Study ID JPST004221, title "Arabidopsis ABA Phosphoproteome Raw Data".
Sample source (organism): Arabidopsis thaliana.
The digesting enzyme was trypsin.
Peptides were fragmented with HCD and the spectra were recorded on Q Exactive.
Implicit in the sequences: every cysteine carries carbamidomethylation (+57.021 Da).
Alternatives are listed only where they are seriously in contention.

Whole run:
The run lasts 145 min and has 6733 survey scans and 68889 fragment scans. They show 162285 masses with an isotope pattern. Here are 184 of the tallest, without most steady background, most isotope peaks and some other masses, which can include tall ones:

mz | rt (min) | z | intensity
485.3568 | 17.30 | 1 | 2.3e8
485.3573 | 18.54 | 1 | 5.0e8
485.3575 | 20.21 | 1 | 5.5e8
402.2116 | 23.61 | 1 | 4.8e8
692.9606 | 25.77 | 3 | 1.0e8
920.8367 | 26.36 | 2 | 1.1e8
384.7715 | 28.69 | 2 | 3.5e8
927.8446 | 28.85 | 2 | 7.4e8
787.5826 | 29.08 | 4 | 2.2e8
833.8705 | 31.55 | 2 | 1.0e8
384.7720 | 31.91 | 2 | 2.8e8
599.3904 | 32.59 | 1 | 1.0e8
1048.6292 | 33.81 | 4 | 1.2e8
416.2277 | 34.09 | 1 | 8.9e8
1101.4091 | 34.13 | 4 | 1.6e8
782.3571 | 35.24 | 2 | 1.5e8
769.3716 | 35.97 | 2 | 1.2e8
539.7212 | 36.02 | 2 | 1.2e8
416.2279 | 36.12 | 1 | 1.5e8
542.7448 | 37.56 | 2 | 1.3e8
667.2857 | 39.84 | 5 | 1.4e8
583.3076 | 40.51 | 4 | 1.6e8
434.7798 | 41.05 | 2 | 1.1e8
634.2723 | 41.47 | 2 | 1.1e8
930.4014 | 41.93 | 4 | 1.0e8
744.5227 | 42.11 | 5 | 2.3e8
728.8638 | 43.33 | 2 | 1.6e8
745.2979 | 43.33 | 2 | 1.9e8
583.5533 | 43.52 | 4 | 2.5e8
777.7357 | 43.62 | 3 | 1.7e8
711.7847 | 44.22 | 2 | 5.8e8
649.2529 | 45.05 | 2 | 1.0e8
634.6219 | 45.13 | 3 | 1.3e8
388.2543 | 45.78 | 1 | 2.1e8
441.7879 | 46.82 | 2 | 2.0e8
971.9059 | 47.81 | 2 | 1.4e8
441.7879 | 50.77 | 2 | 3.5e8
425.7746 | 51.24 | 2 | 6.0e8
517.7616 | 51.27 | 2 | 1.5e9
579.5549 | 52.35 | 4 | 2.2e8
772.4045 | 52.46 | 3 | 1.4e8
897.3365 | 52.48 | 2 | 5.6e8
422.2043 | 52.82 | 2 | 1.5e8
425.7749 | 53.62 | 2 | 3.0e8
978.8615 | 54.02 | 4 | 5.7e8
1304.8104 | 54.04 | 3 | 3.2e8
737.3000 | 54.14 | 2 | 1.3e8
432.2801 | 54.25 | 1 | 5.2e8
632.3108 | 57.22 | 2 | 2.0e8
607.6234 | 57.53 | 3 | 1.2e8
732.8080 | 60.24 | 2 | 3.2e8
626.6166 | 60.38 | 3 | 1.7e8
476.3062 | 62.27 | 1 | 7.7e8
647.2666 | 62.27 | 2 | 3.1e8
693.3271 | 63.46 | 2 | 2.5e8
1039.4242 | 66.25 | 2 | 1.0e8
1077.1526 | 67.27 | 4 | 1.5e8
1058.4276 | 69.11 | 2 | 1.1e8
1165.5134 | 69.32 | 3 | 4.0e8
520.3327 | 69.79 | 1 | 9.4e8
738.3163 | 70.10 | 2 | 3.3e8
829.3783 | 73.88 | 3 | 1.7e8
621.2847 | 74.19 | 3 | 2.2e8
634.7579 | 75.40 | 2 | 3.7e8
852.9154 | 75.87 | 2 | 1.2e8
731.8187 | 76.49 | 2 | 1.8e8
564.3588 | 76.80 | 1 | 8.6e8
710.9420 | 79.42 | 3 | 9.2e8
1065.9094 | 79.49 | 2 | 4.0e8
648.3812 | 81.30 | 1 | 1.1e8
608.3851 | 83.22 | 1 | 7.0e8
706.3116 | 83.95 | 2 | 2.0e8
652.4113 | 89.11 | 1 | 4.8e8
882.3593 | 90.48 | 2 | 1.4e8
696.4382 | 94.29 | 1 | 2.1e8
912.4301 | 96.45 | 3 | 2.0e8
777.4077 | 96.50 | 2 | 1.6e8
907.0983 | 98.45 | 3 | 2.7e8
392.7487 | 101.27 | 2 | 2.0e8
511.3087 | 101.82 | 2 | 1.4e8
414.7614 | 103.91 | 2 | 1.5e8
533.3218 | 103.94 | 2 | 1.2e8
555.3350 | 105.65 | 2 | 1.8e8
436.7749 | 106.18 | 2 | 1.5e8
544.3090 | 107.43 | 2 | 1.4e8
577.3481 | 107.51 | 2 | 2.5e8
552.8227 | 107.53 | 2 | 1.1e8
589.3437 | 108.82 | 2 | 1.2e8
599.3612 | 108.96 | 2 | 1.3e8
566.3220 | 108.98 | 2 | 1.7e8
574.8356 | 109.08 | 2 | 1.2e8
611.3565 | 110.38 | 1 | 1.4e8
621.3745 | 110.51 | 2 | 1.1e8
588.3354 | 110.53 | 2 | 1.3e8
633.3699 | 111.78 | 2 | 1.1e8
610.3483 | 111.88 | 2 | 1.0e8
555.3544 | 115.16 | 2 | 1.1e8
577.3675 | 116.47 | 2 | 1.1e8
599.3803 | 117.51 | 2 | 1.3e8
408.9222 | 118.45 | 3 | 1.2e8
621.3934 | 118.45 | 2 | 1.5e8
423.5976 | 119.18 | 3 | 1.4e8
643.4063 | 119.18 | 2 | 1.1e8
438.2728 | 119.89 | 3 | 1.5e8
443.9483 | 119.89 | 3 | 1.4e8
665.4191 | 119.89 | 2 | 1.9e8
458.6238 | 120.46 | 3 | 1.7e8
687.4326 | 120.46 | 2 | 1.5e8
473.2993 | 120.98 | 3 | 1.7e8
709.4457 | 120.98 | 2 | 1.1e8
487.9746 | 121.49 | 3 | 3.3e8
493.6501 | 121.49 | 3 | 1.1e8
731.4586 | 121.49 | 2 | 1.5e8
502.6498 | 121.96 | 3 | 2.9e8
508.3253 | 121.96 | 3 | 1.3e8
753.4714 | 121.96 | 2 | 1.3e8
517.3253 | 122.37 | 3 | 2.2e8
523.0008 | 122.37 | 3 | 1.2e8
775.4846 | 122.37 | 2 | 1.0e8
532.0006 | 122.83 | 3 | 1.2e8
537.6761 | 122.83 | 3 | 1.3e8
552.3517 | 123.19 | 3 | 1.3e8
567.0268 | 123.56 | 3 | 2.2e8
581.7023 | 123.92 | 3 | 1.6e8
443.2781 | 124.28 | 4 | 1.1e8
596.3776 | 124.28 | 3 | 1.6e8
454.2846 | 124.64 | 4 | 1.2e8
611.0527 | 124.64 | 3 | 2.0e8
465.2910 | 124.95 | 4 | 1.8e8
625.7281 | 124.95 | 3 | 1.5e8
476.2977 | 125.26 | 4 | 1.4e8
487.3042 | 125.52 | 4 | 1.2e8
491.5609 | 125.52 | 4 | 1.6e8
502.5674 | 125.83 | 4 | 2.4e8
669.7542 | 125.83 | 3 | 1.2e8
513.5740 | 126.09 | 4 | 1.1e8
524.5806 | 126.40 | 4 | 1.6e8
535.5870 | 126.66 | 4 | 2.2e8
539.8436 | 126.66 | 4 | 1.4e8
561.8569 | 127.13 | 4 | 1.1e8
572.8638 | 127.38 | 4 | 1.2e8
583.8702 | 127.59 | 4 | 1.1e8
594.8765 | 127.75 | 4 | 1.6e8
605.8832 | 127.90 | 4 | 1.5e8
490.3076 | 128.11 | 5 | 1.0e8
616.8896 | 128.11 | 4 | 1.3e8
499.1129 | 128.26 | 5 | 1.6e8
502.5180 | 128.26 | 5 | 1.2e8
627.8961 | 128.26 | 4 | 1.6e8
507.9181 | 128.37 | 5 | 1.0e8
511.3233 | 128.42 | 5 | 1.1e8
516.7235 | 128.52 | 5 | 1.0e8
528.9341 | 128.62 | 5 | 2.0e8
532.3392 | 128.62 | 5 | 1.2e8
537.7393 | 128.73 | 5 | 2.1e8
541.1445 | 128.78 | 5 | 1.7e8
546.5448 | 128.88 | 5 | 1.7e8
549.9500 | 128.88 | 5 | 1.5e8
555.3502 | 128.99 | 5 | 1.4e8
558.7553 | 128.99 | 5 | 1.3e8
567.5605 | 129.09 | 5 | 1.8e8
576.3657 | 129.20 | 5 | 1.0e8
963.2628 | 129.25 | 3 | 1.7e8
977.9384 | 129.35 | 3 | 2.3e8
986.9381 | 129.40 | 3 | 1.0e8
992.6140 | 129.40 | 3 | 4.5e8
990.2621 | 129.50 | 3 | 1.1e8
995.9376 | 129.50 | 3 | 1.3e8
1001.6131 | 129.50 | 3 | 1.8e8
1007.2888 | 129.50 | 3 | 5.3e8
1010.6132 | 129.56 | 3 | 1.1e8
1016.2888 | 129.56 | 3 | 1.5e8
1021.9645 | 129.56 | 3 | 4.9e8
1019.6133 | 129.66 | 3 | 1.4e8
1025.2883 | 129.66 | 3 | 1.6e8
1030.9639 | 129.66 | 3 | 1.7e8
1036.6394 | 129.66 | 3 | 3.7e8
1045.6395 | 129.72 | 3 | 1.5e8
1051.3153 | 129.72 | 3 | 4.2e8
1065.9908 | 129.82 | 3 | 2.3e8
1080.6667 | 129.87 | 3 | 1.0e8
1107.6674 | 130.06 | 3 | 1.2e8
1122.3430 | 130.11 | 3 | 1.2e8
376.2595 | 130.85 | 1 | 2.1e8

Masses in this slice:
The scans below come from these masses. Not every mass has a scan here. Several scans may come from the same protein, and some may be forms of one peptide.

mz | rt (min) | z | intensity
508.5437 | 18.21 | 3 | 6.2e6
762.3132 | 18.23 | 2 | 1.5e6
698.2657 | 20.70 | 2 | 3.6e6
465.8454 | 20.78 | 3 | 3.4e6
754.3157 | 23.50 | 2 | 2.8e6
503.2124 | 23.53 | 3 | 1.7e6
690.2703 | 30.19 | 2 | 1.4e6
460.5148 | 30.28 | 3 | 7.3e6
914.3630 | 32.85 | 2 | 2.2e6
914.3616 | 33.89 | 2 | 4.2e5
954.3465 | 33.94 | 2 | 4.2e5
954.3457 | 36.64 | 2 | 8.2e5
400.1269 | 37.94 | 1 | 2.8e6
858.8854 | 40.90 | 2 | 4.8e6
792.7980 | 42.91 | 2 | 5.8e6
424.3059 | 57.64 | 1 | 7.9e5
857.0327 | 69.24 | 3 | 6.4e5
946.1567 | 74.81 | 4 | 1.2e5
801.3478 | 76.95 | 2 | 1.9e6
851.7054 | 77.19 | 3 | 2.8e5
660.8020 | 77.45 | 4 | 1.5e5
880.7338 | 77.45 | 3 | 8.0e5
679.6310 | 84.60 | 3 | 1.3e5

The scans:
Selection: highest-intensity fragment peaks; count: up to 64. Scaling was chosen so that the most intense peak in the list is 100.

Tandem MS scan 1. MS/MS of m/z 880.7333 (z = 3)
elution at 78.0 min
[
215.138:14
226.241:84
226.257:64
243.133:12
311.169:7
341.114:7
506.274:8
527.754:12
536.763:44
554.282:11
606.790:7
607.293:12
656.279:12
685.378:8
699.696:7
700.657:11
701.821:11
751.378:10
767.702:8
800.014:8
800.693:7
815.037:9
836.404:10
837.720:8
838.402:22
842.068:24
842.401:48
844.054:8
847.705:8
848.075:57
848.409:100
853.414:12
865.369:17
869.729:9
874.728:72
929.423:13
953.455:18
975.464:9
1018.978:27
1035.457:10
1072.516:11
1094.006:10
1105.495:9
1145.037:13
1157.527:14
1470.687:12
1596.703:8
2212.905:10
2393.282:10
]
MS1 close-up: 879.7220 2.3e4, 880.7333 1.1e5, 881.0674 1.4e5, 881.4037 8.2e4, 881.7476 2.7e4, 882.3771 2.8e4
Assigned peaks: 506.274 = y4, 751.378 = y7 +SAS, 838.402 = y8 +S, 975.464 = y9 +H, 1072.516 = y10 +P, 536.763 = y10^2, 701.821 = y14^2, 837.720 = y23^3, 243.133 = b2 +EL, 685.378 = b6, 527.754 = y10-H2O^2, 606.790 = y12-H2O^2, 865.369 = y17-H3PO4^2, 929.423 = y18-H3PO4^2, 1094.006 = y21-H3PO4^2, 554.282 = b5-H2O, 1470.687 = b14-H3PO4, 1018.978 = b20-H3PO4^2, 215.138 = a2, 848.075 = p-H3PO4^3, 874.728 = p-H2O^3, 848.409 = p-H3PO4^3 M+1
Candidate: ELLSELKS[Phospho]EEGDGTPHSSASPFSR
Probability: 70%
Could also be: ELLSELKSEEGDGT[Phospho]PHSSASPFSR (15%)
The doubt is over which residue is modified.

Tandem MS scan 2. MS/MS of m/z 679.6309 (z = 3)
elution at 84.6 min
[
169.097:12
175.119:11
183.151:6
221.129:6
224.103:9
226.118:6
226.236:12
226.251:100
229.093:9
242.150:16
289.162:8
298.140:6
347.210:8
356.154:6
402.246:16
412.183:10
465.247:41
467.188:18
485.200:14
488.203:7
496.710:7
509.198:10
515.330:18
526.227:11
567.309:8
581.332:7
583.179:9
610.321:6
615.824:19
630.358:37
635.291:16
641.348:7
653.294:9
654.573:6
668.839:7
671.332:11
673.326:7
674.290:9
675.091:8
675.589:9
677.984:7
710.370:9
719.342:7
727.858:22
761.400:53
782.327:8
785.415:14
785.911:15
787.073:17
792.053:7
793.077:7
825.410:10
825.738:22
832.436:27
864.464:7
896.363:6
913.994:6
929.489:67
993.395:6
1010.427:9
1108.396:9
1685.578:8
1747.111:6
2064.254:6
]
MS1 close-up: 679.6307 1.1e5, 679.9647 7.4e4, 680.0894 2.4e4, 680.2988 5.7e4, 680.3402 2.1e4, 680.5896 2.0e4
Assigned peaks: 175.119 = y1 +R, 289.162 = y2 +N, 402.246 = y3 +I, 515.330 = y4 +L, 630.358 = y5 +D, 761.400 = y6 +M, 832.436 = y7 +A, 929.489 = y8 +P, 465.247 = y8^2, 727.858 = y13^2, 583.179 = b5, 1108.396 = b10, 719.342 = y13-NH3^2, 485.200 = b5-H3PO4, 653.294 = b7-H3PO4, 782.327 = b8-H3PO4, 1010.427 = b10-H3PO4, 169.097 = internal PA, 226.118 = internal QP, 229.093 = internal NN, 298.140 = internal PAE, 412.183 = internal PAEN, 526.227 = internal PAENN
Candidate: ES[Phospho]ASQPAENNPAMDLINR
Probability: 50%
Could also be: ESAS[Phospho]QPAENNPAMDLINR (50%)
The doubt is over which residue is modified.

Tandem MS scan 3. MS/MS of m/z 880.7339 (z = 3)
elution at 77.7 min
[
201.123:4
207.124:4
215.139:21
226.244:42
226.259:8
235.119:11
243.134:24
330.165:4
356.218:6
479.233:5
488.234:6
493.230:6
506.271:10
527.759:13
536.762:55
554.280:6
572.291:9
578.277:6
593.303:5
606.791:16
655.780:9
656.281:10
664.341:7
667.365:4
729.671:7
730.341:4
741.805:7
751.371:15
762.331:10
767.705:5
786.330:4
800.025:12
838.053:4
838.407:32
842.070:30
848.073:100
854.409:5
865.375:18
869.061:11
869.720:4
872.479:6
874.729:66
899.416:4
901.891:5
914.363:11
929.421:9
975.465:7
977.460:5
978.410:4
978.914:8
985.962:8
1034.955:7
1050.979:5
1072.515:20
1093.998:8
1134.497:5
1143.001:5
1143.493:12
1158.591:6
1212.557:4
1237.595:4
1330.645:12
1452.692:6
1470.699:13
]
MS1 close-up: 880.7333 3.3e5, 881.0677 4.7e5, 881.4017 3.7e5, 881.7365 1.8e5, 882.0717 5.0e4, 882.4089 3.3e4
Assigned peaks: 506.271 = y4, 593.303 = y5 +S, 664.341 = y6 +A, 751.371 = y7 +S, 838.407 = y8 +S, 975.465 = y9 +H, 488.234 = y9^2, 1072.515 = y10 +P, 536.762 = y10^2, 655.780 = y12^2 +GT[Phospho], 741.805 = y14^2 +GD, 914.363 = y17^2 +SEE, 978.410 = y18^2 +K, 1034.955 = y19^2 +L, 1143.001 = y21^2 +SE, 762.331 = y21^3, 800.025 = y22^3 +L, 243.134 = b2 +EL, 356.218 = b3 +L, 572.291 = b5 +SE, 1158.591 = b10, 1330.645 = b12 +GD, 901.891 = b16^2, 479.233 = y9-H2O^2, 527.759 = y10-H2O^2, 578.277 = y11-H3PO4^2, 606.791 = y12-H3PO4^2, 865.375 = y17-H3PO4^2, 929.421 = y18-H3PO4^2, 985.962 = y19-H3PO4^2, 1093.998 = y21-H3PO4^2, 554.280 = b5-H2O, 667.365 = b6-H2O, 1470.699 = b14-H3PO4, 215.139 = a2, 848.073 = p-H3PO4^3, 874.729 = p-H2O^3, 201.123 = internal LS, 207.124 = internal PH-CO, 235.119 = internal PH, 330.165 = internal LSE, 656.281 = y12^2 M+1, 978.914 = y18^2 M+1, 1143.493 = y21^2 M+1
Candidate: ELLSELKSEEGDGT[Phospho]PHSSASPFSR
Probability: 99%

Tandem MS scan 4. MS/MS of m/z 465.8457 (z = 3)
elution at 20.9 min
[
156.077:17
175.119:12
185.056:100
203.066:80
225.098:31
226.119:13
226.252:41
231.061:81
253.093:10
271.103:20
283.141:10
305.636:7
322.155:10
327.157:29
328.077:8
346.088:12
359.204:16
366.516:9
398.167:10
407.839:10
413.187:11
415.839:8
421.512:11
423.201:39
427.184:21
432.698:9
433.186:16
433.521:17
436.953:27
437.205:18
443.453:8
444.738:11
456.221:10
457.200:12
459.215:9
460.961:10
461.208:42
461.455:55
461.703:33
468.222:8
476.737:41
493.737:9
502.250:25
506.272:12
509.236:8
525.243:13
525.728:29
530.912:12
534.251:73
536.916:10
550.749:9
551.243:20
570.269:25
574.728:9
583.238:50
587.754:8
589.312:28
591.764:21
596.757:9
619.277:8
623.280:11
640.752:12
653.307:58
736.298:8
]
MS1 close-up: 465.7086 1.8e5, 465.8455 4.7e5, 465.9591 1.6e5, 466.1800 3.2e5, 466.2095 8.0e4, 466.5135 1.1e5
Assigned peaks: 175.119 = y1 +R, 322.155 = y2 +M[Oxidation], 423.201 = y3 +T, 570.269 = y4 +F, 525.728 = y8^2, 583.238 = y9^2 +D, 640.752 = y10^2 +D, 231.061 = b2 +DD, 346.088 = b3 +D, 359.204 = y3-CH4SO, 506.272 = y4-CH4SO, 653.307 = y5-H3PO4, 327.157 = y5-H3PO4^2, 476.737 = y8-H3PO4^2, 534.251 = y9-H3PO4^2, 551.243 = y9-CH4SO^2, 574.728 = y9-NH3^2, 591.764 = y10-H3PO4^2, 328.077 = b3-H2O, 203.066 = a2, 433.186 = p-H3PO4^3, 433.521 = p-H3PO4^3 M+1
Candidate: DDDGNKT[Phospho]FTM[Oxidation]R
Probability: 99%

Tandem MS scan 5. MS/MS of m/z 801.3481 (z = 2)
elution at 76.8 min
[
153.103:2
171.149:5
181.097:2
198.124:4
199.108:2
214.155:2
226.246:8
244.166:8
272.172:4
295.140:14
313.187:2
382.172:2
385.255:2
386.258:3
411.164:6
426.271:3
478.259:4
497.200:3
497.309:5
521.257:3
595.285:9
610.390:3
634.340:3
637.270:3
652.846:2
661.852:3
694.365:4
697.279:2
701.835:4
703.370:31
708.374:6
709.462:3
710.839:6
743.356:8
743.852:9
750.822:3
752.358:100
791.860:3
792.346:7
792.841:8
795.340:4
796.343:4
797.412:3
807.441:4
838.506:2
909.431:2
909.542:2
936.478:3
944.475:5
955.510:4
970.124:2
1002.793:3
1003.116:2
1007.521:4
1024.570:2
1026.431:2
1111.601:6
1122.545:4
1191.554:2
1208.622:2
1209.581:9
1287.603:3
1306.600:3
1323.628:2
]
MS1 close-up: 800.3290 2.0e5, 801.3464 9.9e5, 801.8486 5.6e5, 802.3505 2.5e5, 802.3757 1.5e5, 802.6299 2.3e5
Assigned peaks: 244.166 = y2 +PK, 411.164 = y3 +S[Phospho], 595.285 = y5 +AL, 708.374 = y6 +I, 807.441 = y7 +V, 936.478 = y8 +E, 1007.521 = y9 +A, 1122.545 = y10 +D, 1209.581 = y11 +S, 1323.628 = y12 +N, 710.839 = y13^2 +P, 313.187 = y3-H3PO4, 426.271 = y4-H3PO4, 497.309 = y5-H3PO4, 610.390 = y6-H3PO4, 709.462 = y7-H3PO4, 838.506 = y8-H3PO4, 909.542 = y9-H3PO4, 1024.570 = y10-H3PO4, 1111.601 = y11-H3PO4, 1191.554 = y11-H2O, 1306.600 = y12-NH3, 661.852 = y13-H3PO4^2, 701.835 = y13-H2O^2, 181.097 = b2-H3PO4, 295.140 = b3-H3PO4, 382.172 = b4-H3PO4, 497.200 = b5-H3PO4, 697.279 = b7-H3PO4, 796.343 = b8-H3PO4, 909.431 = b9-H3PO4, 752.358 = p-H3PO4^2, 792.346 = p-H2O^2, 792.841 = p-NH3^2
Candidate: T[Phospho]PNSDAEVIALS[Phospho]PK
Probability: 99%

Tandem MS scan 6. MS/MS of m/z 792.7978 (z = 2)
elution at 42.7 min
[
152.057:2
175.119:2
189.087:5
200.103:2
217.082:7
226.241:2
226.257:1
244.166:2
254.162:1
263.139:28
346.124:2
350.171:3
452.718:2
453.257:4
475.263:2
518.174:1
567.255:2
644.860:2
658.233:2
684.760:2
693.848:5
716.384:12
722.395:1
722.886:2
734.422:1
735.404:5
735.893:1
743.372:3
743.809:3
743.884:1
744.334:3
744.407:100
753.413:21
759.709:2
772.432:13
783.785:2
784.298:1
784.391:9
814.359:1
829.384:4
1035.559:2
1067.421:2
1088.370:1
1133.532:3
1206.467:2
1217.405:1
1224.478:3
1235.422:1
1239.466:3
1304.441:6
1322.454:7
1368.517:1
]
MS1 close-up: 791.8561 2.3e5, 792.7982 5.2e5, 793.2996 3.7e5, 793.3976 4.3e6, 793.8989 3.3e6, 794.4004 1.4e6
Assigned peaks: 263.139 = y2 +PF, 350.171 = y3 +S, 829.384 = y8, 1067.421 = y10 +GT[Phospho], 1239.466 = y12 +GD, 1368.517 = y13 +E, 684.760 = y13^2, 217.082 = b2 +SE, 346.124 = b3 +E, 518.174 = b5 +GD, 1235.422 = b12, 1322.454 = b13 +S, 658.233 = b7-H3PO4, 1217.405 = b12-H2O, 1224.478 = b13-H3PO4, 1304.441 = b13-H2O, 189.087 = a2, 743.809 = p-H3PO4^2, 783.785 = p-H2O^2, 567.255 = internal PHSSAS
Candidate: SEEGDGT[Phospho]PHSSASPF
Probability: 85%

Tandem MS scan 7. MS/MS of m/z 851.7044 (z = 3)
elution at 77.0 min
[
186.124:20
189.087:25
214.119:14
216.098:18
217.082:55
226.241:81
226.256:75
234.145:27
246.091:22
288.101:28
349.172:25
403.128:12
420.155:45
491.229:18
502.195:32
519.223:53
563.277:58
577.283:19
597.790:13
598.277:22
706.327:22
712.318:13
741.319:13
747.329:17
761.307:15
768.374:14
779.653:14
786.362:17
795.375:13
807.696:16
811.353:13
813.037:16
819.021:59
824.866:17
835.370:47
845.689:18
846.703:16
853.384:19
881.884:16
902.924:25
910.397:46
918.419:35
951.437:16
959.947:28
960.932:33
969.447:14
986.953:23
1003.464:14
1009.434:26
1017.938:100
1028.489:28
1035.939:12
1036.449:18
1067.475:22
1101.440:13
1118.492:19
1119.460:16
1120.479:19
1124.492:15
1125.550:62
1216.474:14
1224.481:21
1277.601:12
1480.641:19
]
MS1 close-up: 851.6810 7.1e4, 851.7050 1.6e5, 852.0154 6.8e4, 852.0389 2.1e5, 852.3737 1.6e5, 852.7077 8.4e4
Assigned peaks: 598.277 = y5, 768.374 = y7 +GI, 1028.489 = y9 +PY, 1125.550 = y10 +P, 563.277 = y10^2, 1480.641 = y13 +STS[Phospho], 824.866 = y15^2 +PA, 853.384 = y16^2 +G, 881.884 = y17^2 +G, 910.397 = y18^2 +G, 960.932 = y19^2 +T, 1017.938 = y20^2 +N, 1067.475 = y21^2 +V, 1124.492 = y22^2 +N, 420.155 = b4, 519.223 = b5 +V, 597.790 = y11-H3PO4^2, 1009.434 = y20-NH3^2, 288.101 = b3-H2O, 403.128 = b4-NH3, 502.195 = b5-NH3, 491.229 = a5, 845.689 = p-H2O^3, 186.124 = internal NV-CO, 189.087 = internal ST, 214.119 = internal NV, 216.098 = internal NT, 246.091 = internal MN
Candidate: SSMNVNTGGGPASTS[Phospho]PPYGIHHASF
Probability: 95%

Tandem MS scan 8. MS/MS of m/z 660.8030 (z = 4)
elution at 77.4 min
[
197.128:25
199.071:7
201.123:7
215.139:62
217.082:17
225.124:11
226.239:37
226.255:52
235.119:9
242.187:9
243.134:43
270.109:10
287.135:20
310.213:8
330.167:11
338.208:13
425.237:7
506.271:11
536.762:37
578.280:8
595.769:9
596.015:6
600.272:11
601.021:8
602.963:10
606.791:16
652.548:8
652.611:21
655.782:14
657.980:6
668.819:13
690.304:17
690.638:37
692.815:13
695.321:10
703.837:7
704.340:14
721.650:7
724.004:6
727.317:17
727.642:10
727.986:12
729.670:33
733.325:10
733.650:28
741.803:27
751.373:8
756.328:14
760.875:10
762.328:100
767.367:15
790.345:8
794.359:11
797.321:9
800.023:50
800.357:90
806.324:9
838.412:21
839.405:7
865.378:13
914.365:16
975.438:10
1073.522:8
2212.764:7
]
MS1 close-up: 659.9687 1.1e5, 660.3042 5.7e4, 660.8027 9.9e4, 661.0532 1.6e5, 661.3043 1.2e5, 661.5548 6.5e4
The same neutral mass as scan 3, at another charge and at about the same time. Recurring here: scan 3's y7, y8, y10^2, y12^2, y14^2, y17^2, y21^3 and y22^3.
Assigned peaks: 506.271 = y4, 751.373 = y7 +SAS, 838.412 = y8 +S, 536.762 = y10^2 +PH, 655.782 = y12^2 +GT[Phospho], 741.803 = y14^2 +GD, 806.324 = y15^2 +E, 914.365 = y17^2 +SE, 652.611 = y18^3 +K, 690.304 = y19^3 +L, 733.325 = y20^3 +E, 762.328 = y21^3 +S, 800.023 = y22^3 +L, 600.272 = y22^4, 243.134 = b2 +EL, 578.280 = y11-H3PO4^2, 606.791 = y12-H3PO4^2, 692.815 = y14-H3PO4^2, 797.321 = y15-H2O^2, 865.378 = y17-H3PO4^2, 225.124 = b2-H2O, 338.208 = b3-H2O, 425.237 = b4-H2O, 215.139 = a2, 199.071 = internal SE-H2O, 201.123 = internal LS, 217.082 = internal SE, 235.119 = internal PH, 242.187 = internal LK, 330.167 = internal LSE, 690.638 = y19^3 M+1, 800.357 = y22^3 M+1
Candidate: ELLSELKSEEGDGT[Phospho]PHSSASPFSR
Probability: 99%

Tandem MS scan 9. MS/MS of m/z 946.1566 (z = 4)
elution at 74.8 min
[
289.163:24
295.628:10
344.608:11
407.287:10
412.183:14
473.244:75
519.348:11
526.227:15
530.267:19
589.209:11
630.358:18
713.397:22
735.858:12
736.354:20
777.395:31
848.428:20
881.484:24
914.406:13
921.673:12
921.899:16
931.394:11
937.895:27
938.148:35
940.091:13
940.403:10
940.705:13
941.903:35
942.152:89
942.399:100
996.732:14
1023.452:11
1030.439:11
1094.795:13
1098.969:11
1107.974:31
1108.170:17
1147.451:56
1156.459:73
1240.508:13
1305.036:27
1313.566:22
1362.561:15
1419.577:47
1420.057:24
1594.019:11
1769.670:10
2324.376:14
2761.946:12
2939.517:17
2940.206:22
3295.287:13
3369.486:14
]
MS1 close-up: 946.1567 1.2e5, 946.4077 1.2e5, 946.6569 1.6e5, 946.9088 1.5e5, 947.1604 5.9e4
Assigned peaks: 289.163 = y2 +NR, 630.358 = y5 +DLI, 777.395 = y6 +M[Oxidation], 848.428 = y7 +A, 473.244 = y8^2 +P, 530.267 = y9^2 +N, 735.858 = y13^2, 1156.459 = b22^2, 1240.508 = b24^2 +PA, 1305.036 = b25^2 +E, 713.397 = y6-CH4SO, 881.484 = y8-CH4SO, 1147.451 = b22-H2O^2, 921.673 = p-H3PO4^4, 941.903 = p-NH3^4, 412.183 = internal PAEN, 526.227 = internal PAENN, 736.354 = y13^2 M+1, 942.152 = p-NH3^4 M+1, 942.399 = p-NH3^4 M+2
Candidate: SEEGDGTPHSSAS[Phospho]PFSRESASQPAENNPAM[Oxidation]DLINR
Probability: 40%
Could also be: SEEGDGT[Phospho]PHSSASPFSRESASQPAENNPAM[Oxidation]DLINR (20%); SEEGDGTPHSS[Phospho]ASPFSRESASQPAENNPAM[Oxidation]DLINR (10%); SEEGDGTPHS[Phospho]SASPFSRESASQPAENNPAM[Oxidation]DLINR (10%)
The doubt is over which residue is modified.

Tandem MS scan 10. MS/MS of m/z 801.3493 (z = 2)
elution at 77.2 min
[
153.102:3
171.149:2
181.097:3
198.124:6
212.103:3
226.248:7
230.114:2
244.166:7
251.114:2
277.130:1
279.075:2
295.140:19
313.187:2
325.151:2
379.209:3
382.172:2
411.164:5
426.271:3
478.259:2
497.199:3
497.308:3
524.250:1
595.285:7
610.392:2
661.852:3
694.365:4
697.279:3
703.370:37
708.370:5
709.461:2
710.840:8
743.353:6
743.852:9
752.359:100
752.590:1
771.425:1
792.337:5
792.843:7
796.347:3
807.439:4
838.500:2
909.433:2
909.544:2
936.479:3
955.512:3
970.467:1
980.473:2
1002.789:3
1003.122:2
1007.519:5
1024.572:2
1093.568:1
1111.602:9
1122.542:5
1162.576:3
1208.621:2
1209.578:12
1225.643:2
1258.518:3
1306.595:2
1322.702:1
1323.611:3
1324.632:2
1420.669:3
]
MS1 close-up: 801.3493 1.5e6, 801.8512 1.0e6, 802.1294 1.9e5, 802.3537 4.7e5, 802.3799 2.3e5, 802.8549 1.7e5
The same precursor as scan 5 and at about the same time. Shared peaks include scan 5's y6, y7, y8, y9, y10, y11, y12 and y13^2.
Assigned peaks: 244.166 = y2 +PK, 411.164 = y3 +S[Phospho], 524.250 = y4 +L, 595.285 = y5 +A, 708.370 = y6 +I, 807.439 = y7 +V, 936.479 = y8 +E, 1007.519 = y9 +A, 1122.542 = y10 +D, 1209.578 = y11 +S, 1323.611 = y12 +N, 1420.669 = y13 +P, 710.840 = y13^2, 279.075 = b2 +T[Phospho]P, 313.187 = y3-H3PO4, 426.271 = y4-H3PO4, 497.308 = y5-H3PO4, 610.392 = y6-H3PO4, 709.461 = y7-H3PO4, 838.500 = y8-H3PO4, 909.544 = y9-H3PO4, 1024.572 = y10-H3PO4, 1111.602 = y11-H3PO4, 1225.643 = y12-H3PO4, 1306.595 = y12-NH3, 1322.702 = y13-H3PO4, 661.852 = y13-H3PO4^2, 181.097 = b2-H3PO4, 295.140 = b3-H3PO4, 382.172 = b4-H3PO4, 497.199 = b5-H3PO4, 697.279 = b7-H3PO4, 796.347 = b8-H3PO4, 909.433 = b9-H3PO4, 980.473 = b10-H3PO4, 752.359 = p-H3PO4^2, 792.337 = p-H2O^2, 212.103 = internal PN, 792.843 = p-H2O^2 M+1
Candidate: T[Phospho]PNSDAEVIALS[Phospho]PK
Probability: 99%

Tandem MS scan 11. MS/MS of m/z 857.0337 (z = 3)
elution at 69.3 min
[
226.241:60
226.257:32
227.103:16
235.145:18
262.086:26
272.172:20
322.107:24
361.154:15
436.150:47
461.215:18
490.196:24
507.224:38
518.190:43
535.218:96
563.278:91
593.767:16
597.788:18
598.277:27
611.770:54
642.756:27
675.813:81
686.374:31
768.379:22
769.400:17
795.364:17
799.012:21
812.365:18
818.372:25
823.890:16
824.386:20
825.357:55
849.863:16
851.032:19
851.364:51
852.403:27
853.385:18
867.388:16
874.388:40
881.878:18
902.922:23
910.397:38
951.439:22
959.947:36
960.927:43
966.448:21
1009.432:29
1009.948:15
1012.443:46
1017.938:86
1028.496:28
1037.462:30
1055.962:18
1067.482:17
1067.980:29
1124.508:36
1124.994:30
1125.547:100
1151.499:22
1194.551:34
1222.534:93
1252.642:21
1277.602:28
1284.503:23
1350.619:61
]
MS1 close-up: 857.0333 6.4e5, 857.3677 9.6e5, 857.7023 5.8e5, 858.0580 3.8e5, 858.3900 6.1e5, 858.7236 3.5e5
Compared with scan 7, the neutral mass is about 15.99 Da heavier. Recurring here: scan 7's y9, y10, y10^2, y17^2, y18^2, y19^2, y20^2 and y21^2. Shifted by that mass: scan 7's b4 to 436.150, b5 to 535.218.
Assigned peaks: 461.215 = y4, 598.277 = y5 +H, 768.379 = y7 +GI, 1028.496 = y9 +PY, 1125.547 = y10 +P, 563.278 = y10^2, 881.878 = y17^2, 910.397 = y18^2 +G, 960.927 = y19^2 +T, 1017.938 = y20^2 +N, 1067.482 = y21^2 +V, 799.012 = y23^3 +M[Oxidation]N, 322.107 = b3 +SSM[Oxidation], 436.150 = b4 +N, 535.218 = b5 +V, 597.788 = y11-H3PO4^2, 1009.432 = y20-NH3^2, 518.190 = b5-NH3, 507.224 = a5, 851.032 = p-H2O^3, 851.364 = p-NH3^3, 262.086 = internal M[Oxidation]N, 361.154 = internal M[Oxidation]NV, 1067.980 = y21^2 M+1
Candidate: SSM[Oxidation]NVNTGGGPASTS[Phospho]PPYGIHHASF
Probability: 95%

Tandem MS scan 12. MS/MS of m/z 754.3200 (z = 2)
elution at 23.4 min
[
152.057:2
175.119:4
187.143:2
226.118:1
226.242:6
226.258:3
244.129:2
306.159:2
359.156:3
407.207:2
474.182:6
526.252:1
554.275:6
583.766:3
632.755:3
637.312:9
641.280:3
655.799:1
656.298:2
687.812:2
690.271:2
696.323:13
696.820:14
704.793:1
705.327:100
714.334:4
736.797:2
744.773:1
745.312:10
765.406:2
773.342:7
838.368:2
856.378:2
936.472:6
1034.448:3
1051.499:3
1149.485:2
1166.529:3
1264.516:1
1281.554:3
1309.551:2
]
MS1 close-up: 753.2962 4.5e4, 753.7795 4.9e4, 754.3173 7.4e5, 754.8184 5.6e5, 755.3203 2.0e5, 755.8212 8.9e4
Assigned peaks: 175.119 = y1 +R, 306.159 = y2 +M, 407.207 = y3 +T, 554.275 = y4 +F, 1034.448 = y8, 1149.485 = y9 +D, 632.755 = y10^2 +D, 690.271 = y11^2 +D, 244.129 = b2 +KD, 359.156 = b3 +D, 474.182 = b4 +D, 773.342 = b7 +GNK, 637.312 = y5-H3PO4, 765.406 = y6-H3PO4, 936.472 = y8-H3PO4, 1051.499 = y9-H3PO4, 526.252 = y9-H3PO4^2, 1166.529 = y10-H3PO4, 583.766 = y10-H3PO4^2, 1281.554 = y11-H3PO4, 641.280 = y11-H3PO4^2, 226.118 = b2-H2O, 856.378 = b8-H3PO4, 705.327 = p-H3PO4^2, 745.312 = p-H2O^2
Candidate: KDDDGNKT[Phospho]FTMR
Probability: 99%

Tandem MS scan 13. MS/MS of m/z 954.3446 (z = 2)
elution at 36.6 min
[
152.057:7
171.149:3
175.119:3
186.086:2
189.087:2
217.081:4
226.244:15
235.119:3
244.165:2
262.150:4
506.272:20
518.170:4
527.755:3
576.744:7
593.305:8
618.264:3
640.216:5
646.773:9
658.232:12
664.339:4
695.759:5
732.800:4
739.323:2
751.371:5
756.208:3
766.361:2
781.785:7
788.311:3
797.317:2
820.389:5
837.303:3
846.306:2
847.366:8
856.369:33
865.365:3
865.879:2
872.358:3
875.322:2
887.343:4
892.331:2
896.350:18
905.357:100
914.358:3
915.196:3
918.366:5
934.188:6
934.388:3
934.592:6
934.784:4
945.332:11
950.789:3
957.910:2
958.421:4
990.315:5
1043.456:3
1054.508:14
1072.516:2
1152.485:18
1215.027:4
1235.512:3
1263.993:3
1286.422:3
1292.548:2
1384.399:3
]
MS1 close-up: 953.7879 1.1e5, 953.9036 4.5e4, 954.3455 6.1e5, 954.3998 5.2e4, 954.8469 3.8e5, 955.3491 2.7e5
Against scan 6, this peptide measures about 323.09 Da heavier. Shared peaks include scan 6's b2 and b5. Moved by the same mass, divided by the ion's charge: that scan's y8 to 1152.485 (y10 here), y13^2 to 846.306 (y15^2 here).
Assigned peaks: 175.119 = y1 +R, 262.150 = y2 +S, 506.272 = y4 +PF, 593.305 = y5 +S, 664.339 = y6 +A, 751.371 = y7 +S, 918.366 = y8 +S[Phospho], 1152.485 = y10 +PH, 576.744 = y10^2, 695.759 = y12^2 +GT[Phospho], 781.785 = y14^2 +GD, 846.306 = y15^2 +E, 217.081 = b2 +SE, 518.170 = b5 +EGD, 756.208 = b7 +GT[Phospho], 990.315 = b9 +PH, 820.389 = y8-H3PO4, 1054.508 = y10-H3PO4, 527.755 = y10-H3PO4^2, 1235.512 = y11-H3PO4, 618.264 = y11-H3PO4^2, 1292.548 = y12-H3PO4, 646.773 = y12-H3PO4^2, 732.800 = y14-H3PO4^2, 797.317 = y15-H3PO4^2, 837.303 = y15-H2O^2, 658.232 = b7-H3PO4, 892.331 = b9-H3PO4, 1384.399 = b13-H2O, 189.087 = a2, 905.357 = p-H3PO4^2, 945.332 = p-H2O^2, 235.119 = internal PH
Candidate: SEEGDGT[Phospho]PHS[Phospho]SASPFSR
Probability: 95%
Could also be: SEEGDGT[Phospho]PHSS[Phospho]ASPFSR (5%)
The doubt is over which residue is modified.

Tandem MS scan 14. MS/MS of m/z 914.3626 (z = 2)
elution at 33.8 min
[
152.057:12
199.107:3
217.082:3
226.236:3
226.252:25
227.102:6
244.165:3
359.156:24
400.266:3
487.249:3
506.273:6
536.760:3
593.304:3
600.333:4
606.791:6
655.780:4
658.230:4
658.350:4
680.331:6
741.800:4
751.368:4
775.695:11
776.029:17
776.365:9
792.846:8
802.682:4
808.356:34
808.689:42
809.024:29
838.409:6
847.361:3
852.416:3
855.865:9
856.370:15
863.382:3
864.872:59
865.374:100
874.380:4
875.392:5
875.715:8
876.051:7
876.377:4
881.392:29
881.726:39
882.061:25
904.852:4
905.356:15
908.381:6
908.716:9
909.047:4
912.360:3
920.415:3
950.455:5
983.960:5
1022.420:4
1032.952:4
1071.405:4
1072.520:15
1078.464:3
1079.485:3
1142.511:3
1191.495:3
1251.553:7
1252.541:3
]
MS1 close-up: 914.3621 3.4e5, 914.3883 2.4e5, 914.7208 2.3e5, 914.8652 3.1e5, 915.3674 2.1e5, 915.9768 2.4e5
Relative to scan 13, the neutral mass is about 79.96 Da lighter. The peaks in common include scan 13's b2, y4, y5 and y7. Moved by the same mass, divided by the ion's charge: that scan's y8 to 838.409, y10 to 1072.520, y10^2 to 536.760, y12^2 to 655.780, y14^2 to 741.800.
Assigned peaks: 506.273 = y4, 593.304 = y5 +S, 751.368 = y7 +SA, 838.409 = y8 +S, 1072.520 = y10 +PH, 536.760 = y10^2, 655.780 = y12^2 +GT[Phospho], 741.800 = y14^2 +GD, 217.082 = b2 +SE, 606.791 = y12-H3PO4^2, 658.230 = b7-H3PO4, 865.374 = p-H3PO4^2, 905.356 = p-H2O^2
Candidate: SEEGDGT[Phospho]PHSSASPFSR
Probability: 98%

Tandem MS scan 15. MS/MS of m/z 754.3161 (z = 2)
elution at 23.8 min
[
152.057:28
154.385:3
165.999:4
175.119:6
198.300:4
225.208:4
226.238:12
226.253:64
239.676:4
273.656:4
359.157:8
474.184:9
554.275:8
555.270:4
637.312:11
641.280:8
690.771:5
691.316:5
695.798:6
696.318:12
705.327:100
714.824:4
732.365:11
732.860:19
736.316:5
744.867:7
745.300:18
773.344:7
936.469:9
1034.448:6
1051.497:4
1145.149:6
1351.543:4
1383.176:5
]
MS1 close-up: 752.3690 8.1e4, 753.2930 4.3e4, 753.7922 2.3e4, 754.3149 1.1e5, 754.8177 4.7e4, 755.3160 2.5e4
Same precursor as scan 12 and at about the same time. Recurring here: that scan's b3, b4, b7, y1, y4 and y8.
Assigned peaks: 175.119 = y1 +R, 554.275 = y4 +FTM, 1034.448 = y8, 359.157 = b3 +KDD, 474.184 = b4 +D, 773.344 = b7 +GNK, 637.312 = y5-H3PO4, 936.469 = y8-H3PO4, 1051.497 = y9-H3PO4, 641.280 = y11-H3PO4^2, 705.327 = p-H3PO4^2
Candidate: KDDDGNKT[Phospho]FTMR
Probability: 95%

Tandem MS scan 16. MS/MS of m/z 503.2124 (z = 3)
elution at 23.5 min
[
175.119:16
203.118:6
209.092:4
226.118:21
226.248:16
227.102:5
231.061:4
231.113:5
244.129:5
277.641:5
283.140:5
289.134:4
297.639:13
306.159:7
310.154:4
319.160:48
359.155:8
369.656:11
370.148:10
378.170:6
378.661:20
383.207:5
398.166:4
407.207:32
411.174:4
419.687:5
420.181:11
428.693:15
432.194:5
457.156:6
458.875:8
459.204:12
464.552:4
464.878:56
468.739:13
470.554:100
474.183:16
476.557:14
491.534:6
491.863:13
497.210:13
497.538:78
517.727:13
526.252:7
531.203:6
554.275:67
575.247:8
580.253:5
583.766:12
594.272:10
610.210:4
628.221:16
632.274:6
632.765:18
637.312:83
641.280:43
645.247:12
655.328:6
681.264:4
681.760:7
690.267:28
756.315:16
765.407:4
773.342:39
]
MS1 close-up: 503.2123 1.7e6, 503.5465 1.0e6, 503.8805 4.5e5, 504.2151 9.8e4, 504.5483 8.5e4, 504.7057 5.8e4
The same neutral mass as scan 15, at another charge and at about the same time. The peaks in common include scan 15's b3, b4, b7, y1 and y4.
Assigned peaks: 175.119 = y1 +R, 306.159 = y2 +M, 407.207 = y3 +T, 554.275 = y4 +F, 277.641 = y4^2, 432.194 = y6^2 +KT[Phospho], 517.727 = y8^2 +GN, 575.247 = y9^2 +D, 690.267 = y11^2 +DD, 244.129 = b2 +KD, 359.155 = b3 +D, 474.183 = b4 +D, 531.203 = b5 +G, 645.247 = b6 +N, 773.342 = b7 +K, 289.134 = y2-NH3, 637.312 = y5-H3PO4, 319.160 = y5-H3PO4^2, 765.407 = y6-H3PO4, 383.207 = y6-H3PO4^2, 468.739 = y8-H3PO4^2, 526.252 = y9-H3PO4^2, 583.766 = y10-H3PO4^2, 641.280 = y11-H3PO4^2, 681.264 = y11-H2O^2, 681.760 = y11-NH3^2, 226.118 = b2-H2O, 227.102 = b2-NH3, 457.156 = b4-NH3, 628.221 = b6-NH3, 756.315 = b7-NH3, 378.170 = b7-H2O^2, 378.661 = b7-NH3^2, 428.693 = b8-H3PO4^2, 470.554 = p-H3PO4^3, 497.210 = p-H2O^3, 497.538 = p-NH3^3, 231.061 = internal DD
Candidate: KDDDGNKT[Phospho]FTMR
Probability: 99%

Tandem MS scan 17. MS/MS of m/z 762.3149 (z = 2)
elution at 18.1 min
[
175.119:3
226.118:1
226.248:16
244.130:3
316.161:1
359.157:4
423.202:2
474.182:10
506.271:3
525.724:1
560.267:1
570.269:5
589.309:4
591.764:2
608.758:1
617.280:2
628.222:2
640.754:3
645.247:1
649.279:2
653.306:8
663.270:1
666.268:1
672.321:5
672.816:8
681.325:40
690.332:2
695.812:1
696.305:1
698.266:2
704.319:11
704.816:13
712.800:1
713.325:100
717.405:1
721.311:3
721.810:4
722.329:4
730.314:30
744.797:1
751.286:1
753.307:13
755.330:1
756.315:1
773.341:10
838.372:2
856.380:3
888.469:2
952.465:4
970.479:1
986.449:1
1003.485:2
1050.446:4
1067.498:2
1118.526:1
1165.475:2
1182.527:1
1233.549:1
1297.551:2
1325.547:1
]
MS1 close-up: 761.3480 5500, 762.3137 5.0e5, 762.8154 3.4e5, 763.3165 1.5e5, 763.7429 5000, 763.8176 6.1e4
Compared with scan 12, this peptide measures about 15.99 Da heavier. Recurring here: that scan's b2, b3, b4, b7 and y1. Moved by the same mass, divided by the ion's charge: scan 12's y3 to 423.202, y4 to 570.269, y8 to 1050.446, y9 to 1165.475, y10^2 to 640.754.
Assigned peaks: 175.119 = y1 +R, 423.202 = y3 +TM[Oxidation], 570.269 = y4 +F, 751.286 = y5 +T[Phospho], 1050.446 = y8 +GNK, 525.724 = y8^2, 1165.475 = y9 +D, 640.754 = y10^2 +D, 698.266 = y11^2 +D, 244.130 = b2 +KD, 359.157 = b3 +D, 474.182 = b4 +D, 645.247 = b6 +GN, 773.341 = b7 +K, 506.271 = y4-CH4SO, 653.306 = y5-H3PO4, 952.465 = y8-H3PO4, 986.449 = y8-CH4SO, 1067.498 = y9-H3PO4, 1182.527 = y10-H3PO4, 591.764 = y10-H3PO4^2, 1297.551 = y11-H3PO4, 649.279 = y11-H3PO4^2, 666.268 = y11-CH4SO^2, 226.118 = b2-H2O, 628.222 = b6-NH3, 755.330 = b7-H2O, 756.315 = b7-NH3, 856.380 = b8-H3PO4, 713.325 = p-H3PO4^2, 730.314 = p-CH4SO^2, 753.307 = p-H2O^2
Candidate: KDDDGNKT[Phospho]FTM[Oxidation]R
Probability: 99%

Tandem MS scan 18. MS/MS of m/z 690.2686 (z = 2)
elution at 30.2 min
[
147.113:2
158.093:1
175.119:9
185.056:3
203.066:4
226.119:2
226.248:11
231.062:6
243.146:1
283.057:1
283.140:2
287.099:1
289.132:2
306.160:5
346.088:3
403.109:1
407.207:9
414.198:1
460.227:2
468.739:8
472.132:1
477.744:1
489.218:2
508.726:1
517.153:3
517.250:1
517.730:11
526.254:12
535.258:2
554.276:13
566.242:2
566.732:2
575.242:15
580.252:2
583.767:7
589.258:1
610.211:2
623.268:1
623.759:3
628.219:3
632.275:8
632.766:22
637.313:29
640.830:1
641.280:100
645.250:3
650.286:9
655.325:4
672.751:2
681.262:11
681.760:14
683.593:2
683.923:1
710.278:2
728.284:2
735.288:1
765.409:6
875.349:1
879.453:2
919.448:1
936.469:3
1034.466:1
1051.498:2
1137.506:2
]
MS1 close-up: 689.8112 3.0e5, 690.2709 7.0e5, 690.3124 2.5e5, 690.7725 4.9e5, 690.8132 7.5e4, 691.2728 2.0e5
Against scan 4, the neutral mass is about 15.99 Da lighter. The peaks in common include that scan's b2, b3 and y1. Moved by the same mass, divided by the ion's charge: that scan's y2 to 306.160, y3 to 407.207, y4 to 554.276, y8^2 to 517.730, y9^2 to 575.242.
Assigned peaks: 175.119 = y1 +R, 306.160 = y2 +M, 407.207 = y3 +T, 554.276 = y4 +F, 735.288 = y5 +T[Phospho], 489.218 = y7^2 +NK, 517.730 = y8^2 +G, 575.242 = y9^2 +D, 231.062 = b2 +DD, 346.088 = b3 +D, 403.109 = b4 +G, 517.153 = b5 +N, 645.250 = b6 +K, 158.093 = y1-NH3, 289.132 = y2-NH3, 637.313 = y5-H3PO4, 765.409 = y6-H3PO4, 879.453 = y7-H3PO4, 936.469 = y8-H3PO4, 468.739 = y8-H3PO4^2, 508.726 = y8-H2O^2, 1051.498 = y9-H3PO4, 526.254 = y9-H3PO4^2, 566.242 = y9-H2O^2, 566.732 = y9-NH3^2, 583.767 = y10-H3PO4^2, 628.219 = b6-NH3, 728.284 = b7-H3PO4, 875.349 = b8-H3PO4, 203.066 = a2, 641.280 = p-H3PO4^2, 681.262 = p-H2O^2, 681.760 = p-NH3^2, 243.146 = internal NK, 287.099 = internal DGN
Candidate: DDDGNKT[Phospho]FTMR
Probability: 99%

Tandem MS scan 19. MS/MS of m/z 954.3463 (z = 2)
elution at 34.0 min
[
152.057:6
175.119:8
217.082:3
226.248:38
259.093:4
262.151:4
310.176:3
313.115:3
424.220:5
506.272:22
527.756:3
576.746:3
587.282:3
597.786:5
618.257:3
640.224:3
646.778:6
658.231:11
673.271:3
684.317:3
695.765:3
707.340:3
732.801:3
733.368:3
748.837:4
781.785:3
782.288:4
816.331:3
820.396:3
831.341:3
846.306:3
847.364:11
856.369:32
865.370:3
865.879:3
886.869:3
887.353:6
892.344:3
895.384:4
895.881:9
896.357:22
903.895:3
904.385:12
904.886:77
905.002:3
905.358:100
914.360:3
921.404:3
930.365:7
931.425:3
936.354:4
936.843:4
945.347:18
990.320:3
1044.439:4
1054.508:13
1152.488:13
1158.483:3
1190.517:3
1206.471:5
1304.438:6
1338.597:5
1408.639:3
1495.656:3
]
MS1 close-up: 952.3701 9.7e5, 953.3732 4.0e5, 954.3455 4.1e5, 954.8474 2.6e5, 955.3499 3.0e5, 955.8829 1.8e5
Same precursor as scan 13, but 3 min earlier. A modification may sit on another residue here, which would move the fragments between the two sites. The peaks in common include that scan's y1, y2, y4, y10, y10^2, y12^2, y14^2 and y15^2.
Assigned peaks: 175.119 = y1 +R, 262.151 = y2 +S, 506.272 = y4 +PF, 673.271 = y5 +S[Phospho], 831.341 = y7 +SA, 1152.488 = y10 +PHS, 576.746 = y10^2, 695.765 = y12^2 +GT[Phospho], 781.785 = y14^2 +GD, 846.306 = y15^2 +E, 217.082 = b2 +SE, 990.320 = b9, 733.368 = y7-H3PO4, 820.396 = y8-H3PO4, 1054.508 = y10-H3PO4, 527.756 = y10-H3PO4^2, 646.778 = y12-H3PO4^2, 732.801 = y14-H3PO4^2, 658.231 = b7-H3PO4, 892.344 = b9-H3PO4, 1304.438 = b13-H3PO4, 905.358 = p-H3PO4^2, 945.347 = p-H2O^2, 259.093 = internal EE, 782.288 = y14^2 M+1
Candidate: SEEGDGT[Phospho]PHSSAS[Phospho]PFSR
Probability: 95%

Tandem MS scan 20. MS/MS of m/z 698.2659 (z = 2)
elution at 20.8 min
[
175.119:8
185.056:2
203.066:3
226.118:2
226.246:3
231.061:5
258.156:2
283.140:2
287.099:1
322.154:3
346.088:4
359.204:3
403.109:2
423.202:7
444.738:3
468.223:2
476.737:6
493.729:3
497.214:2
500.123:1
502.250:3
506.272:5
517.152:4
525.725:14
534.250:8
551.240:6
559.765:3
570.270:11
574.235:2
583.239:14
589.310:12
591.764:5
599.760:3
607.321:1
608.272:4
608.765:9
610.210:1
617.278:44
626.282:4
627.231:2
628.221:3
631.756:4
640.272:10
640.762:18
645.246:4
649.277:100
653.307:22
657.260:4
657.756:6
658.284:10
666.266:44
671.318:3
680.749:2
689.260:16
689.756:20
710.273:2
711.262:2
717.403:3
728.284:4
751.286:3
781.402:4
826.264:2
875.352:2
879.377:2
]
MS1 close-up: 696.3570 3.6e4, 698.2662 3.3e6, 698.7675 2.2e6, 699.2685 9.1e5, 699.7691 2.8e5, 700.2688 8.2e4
Same neutral mass as scan 4, at another charge and at about the same time. Recurring here: that scan's b2, b3, y1, y2, y3, y4, y8^2 and y9^2.
Assigned peaks: 175.119 = y1 +R, 322.154 = y2 +M[Oxidation], 423.202 = y3 +T, 570.270 = y4 +F, 751.286 = y5 +T[Phospho], 879.377 = y6 +K, 497.214 = y7^2 +N, 525.725 = y8^2 +G, 583.239 = y9^2 +D, 231.061 = b2 +DD, 346.088 = b3 +D, 403.109 = b4 +G, 517.152 = b5 +N, 645.246 = b6 +K, 826.264 = b7 +T[Phospho], 258.156 = y2-CH4SO, 359.204 = y3-CH4SO, 506.272 = y4-CH4SO, 653.307 = y5-H3PO4, 781.402 = y6-H3PO4, 476.737 = y8-H3PO4^2, 493.729 = y8-CH4SO^2, 534.250 = y9-H3PO4^2, 551.240 = y9-CH4SO^2, 574.235 = y9-H2O^2, 591.764 = y10-H3PO4^2, 500.123 = b5-NH3, 627.231 = b6-H2O, 628.221 = b6-NH3, 728.284 = b7-H3PO4, 875.352 = b8-H3PO4, 203.066 = a2, 649.277 = p-H3PO4^2, 666.266 = p-CH4SO^2, 689.260 = p-H2O^2, 689.756 = p-NH3^2, 287.099 = internal DGN
Candidate: DDDGNKT[Phospho]FTM[Oxidation]R
Probability: 99%

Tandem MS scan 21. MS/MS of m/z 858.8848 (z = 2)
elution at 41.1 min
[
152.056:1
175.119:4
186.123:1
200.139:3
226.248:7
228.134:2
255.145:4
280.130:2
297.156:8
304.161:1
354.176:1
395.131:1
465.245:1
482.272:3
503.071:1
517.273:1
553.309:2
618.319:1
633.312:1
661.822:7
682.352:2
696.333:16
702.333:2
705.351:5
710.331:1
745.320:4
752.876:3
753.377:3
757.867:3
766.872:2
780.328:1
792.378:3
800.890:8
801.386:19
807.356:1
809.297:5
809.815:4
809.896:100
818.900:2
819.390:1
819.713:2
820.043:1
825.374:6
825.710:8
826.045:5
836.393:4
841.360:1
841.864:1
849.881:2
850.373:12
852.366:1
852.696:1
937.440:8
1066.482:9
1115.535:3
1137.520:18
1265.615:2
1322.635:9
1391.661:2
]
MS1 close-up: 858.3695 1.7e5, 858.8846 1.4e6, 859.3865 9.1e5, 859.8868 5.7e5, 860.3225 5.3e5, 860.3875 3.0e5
Assigned peaks: 175.119 = y1 +R, 304.161 = y2 +E, 517.273 = y4 +NV, 618.319 = y5 +T, 705.351 = y6 +S, 836.393 = y7 +M, 937.440 = y8 +T, 1066.482 = y9 +E, 1137.520 = y10 +A, 1265.615 = y11 +K, 633.312 = y11^2, 1322.635 = y12 +G, 661.822 = y12^2, 745.320 = y13^2 +S[Phospho], 228.134 = b2 +NL, 395.131 = b3 +S[Phospho], 780.328 = b7, 1391.661 = y13-H3PO4, 696.333 = y13-H3PO4^2, 752.876 = y14-H3PO4^2, 297.156 = b3-H3PO4, 354.176 = b4-H3PO4, 482.272 = b5-H3PO4, 553.309 = b6-H3PO4, 682.352 = b7-H3PO4, 200.139 = a2, 809.896 = p-H3PO4^2, 849.881 = p-H2O^2, 850.373 = p-NH3^2, 186.123 = internal GK, 753.377 = y14-H3PO4^2 M+1
Candidate: NLS[Phospho]GKAETMSTNVER
Probability: 99%

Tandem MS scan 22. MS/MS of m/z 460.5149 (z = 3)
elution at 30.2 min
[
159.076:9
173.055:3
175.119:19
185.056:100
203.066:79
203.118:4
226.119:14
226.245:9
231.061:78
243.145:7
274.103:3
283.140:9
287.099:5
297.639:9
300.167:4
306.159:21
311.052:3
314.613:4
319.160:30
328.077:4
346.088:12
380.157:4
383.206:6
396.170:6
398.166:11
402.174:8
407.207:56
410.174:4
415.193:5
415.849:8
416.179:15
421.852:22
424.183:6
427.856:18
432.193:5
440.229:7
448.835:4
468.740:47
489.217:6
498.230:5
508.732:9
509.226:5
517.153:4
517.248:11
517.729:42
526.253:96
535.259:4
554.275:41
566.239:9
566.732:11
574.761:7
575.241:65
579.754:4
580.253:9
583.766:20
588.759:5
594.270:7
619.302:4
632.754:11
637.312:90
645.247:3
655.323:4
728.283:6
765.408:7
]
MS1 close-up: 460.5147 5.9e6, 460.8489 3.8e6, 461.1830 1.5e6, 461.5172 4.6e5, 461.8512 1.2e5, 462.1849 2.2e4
The same neutral mass as scan 18, at another charge and at about the same time. The peaks in common include scan 18's b6, y1, y2, y3, y4, y7^2, y8^2 and y9^2.
Assigned peaks: 175.119 = y1 +R, 306.159 = y2 +M, 407.207 = y3 +T, 554.275 = y4 +F, 432.193 = y6^2 +KT[Phospho], 489.217 = y7^2 +N, 517.729 = y8^2 +G, 575.241 = y9^2 +D, 632.754 = y10^2 +D, 231.061 = b2 +DD, 346.088 = b3 +D, 517.153 = b5 +GN, 645.247 = b6 +K, 637.312 = y5-H3PO4, 319.160 = y5-H3PO4^2, 765.408 = y6-H3PO4, 383.206 = y6-H3PO4^2, 440.229 = y7-H3PO4^2, 468.740 = y8-H3PO4^2, 526.253 = y9-H3PO4^2, 566.239 = y9-H2O^2, 566.732 = y9-NH3^2, 583.766 = y10-H3PO4^2, 328.077 = b3-H2O, 314.613 = b6-NH3^2, 728.283 = b7-H3PO4, 203.066 = a2, 427.856 = p-H3PO4^3, 173.055 = internal DG, 243.145 = internal NK, 287.099 = internal DGN, 300.167 = internal GNK, 415.193 = internal DGNK
Candidate: DDDGNKT[Phospho]FTMR
Probability: 99%

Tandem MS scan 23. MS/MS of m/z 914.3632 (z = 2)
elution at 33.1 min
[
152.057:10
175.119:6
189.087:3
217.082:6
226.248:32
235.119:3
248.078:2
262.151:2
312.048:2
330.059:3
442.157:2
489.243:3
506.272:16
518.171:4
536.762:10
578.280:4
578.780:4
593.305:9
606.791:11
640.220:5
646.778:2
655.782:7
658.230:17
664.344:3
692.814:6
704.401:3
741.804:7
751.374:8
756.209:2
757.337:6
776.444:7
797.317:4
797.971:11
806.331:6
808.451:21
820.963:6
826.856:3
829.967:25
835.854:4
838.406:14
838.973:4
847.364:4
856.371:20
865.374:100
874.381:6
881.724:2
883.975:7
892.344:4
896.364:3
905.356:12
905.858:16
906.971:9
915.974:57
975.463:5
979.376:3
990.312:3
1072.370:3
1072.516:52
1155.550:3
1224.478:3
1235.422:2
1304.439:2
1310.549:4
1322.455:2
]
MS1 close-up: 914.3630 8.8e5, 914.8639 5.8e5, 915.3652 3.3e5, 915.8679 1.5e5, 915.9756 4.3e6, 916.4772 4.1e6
Same precursor as scan 14. Shared peaks include scan 14's y4, y5, y7, y8, y10, y10^2, y12^2 and y14^2.
Assigned peaks: 175.119 = y1 +R, 262.151 = y2 +S, 506.272 = y4 +PF, 593.305 = y5 +S, 664.344 = y6 +A, 751.374 = y7 +S, 838.406 = y8 +S, 975.463 = y9 +H, 1072.516 = y10 +P, 536.762 = y10^2, 1310.549 = y12 +GT[Phospho], 655.782 = y12^2, 741.804 = y14^2 +GD, 806.331 = y15^2 +E, 217.082 = b2 +SE, 518.171 = b5 +EGD, 756.209 = b7 +GT[Phospho], 990.312 = b9 +PH, 1235.422 = b12 +SSA, 1322.455 = b13 +S, 489.243 = y4-NH3, 1155.550 = y11-H3PO4, 578.280 = y11-H3PO4^2, 606.791 = y12-H3PO4^2, 646.778 = y12-H2O^2, 692.814 = y14-H3PO4^2, 757.337 = y15-H3PO4^2, 797.317 = y15-H2O^2, 658.230 = b7-H3PO4, 892.344 = b9-H3PO4, 979.376 = b10-H3PO4, 1224.478 = b13-H3PO4, 1304.439 = b13-H2O, 189.087 = a2, 865.374 = p-H3PO4^2, 905.356 = p-H2O^2, 905.858 = p-NH3^2, 235.119 = internal PH, 578.780 = y11-H3PO4^2 M+1
Candidate: SEEGDGT[Phospho]PHSSASPFSR
Probability: 99%

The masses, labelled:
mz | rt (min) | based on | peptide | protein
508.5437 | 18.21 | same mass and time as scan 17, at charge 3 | KDDDGNKT[Phospho]FTM[Oxidation]R | HLB1
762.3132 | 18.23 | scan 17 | KDDDGNKT[Phospho]FTM[Oxidation]R | HLB1
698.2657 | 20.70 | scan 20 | DDDGNKT[Phospho]FTM[Oxidation]R | HLB1
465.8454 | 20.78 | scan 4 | DDDGNKT[Phospho]FTM[Oxidation]R | HLB1
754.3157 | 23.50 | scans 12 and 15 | KDDDGNKT[Phospho]FTMR | HLB1
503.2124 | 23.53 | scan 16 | KDDDGNKT[Phospho]FTMR | HLB1
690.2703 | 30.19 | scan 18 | DDDGNKT[Phospho]FTMR | HLB1
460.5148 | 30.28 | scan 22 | DDDGNKT[Phospho]FTMR | HLB1
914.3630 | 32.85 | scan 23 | SEEGDGT[Phospho]PHSSASPFSR | HLB1
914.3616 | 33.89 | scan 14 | SEEGDGT[Phospho]PHSSASPFSR | HLB1
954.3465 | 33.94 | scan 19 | SEEGDGT[Phospho]PHSSAS[Phospho]PFSR | HLB1
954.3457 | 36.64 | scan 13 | SEEGDGT[Phospho]PHS[Phospho]SASPFSR (site uncertain) | HLB1
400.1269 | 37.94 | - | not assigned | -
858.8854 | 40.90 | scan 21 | NLS[Phospho]GKAETMSTNVER | HLB1
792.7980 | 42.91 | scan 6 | SEEGDGT[Phospho]PHSSASPF | HLB1
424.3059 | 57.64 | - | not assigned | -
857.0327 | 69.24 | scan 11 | SSM[Oxidation]NVNTGGGPASTS[Phospho]PPYGIHHASF | IDD5
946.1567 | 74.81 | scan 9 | SEEGDGTPHSSAS[Phospho]PFSRESASQPAENNPAM[Oxidation]DLINR (only a guess) | HLB1, if the peptide is right
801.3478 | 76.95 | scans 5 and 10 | T[Phospho]PNSDAEVIALS[Phospho]PK | IDD5
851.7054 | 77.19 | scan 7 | SSMNVNTGGGPASTS[Phospho]PPYGIHHASF | IDD5
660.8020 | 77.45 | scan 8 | ELLSELKSEEGDGT[Phospho]PHSSASPFSR | HLB1
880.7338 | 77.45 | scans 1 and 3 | ELLSELKSEEGDGT[Phospho]PHSSASPFSR | HLB1
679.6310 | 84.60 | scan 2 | ES[Phospho]ASQPAENNPAMDLINR (site uncertain) | HLB1

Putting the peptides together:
- Scans 1, 2, 3, 4, 6, 8, 12, 13, 14, 15, 16, 17, 18, 19, 20, 21, 22 and 23: 7 peptides of Protein HLB1 (HLB1, Q9FHY8). These scans cover residues 137-190 and 477-491 of its 565 residues. Scan 9 may belong here too.
- Scans 5, 7, 10 and 11: 2 peptides of Protein indeterminate-domain 5, chloroplastic (IDD5, Q9ZUL3). These scans cover residues 60-73 and 578-602 of its 602 residues.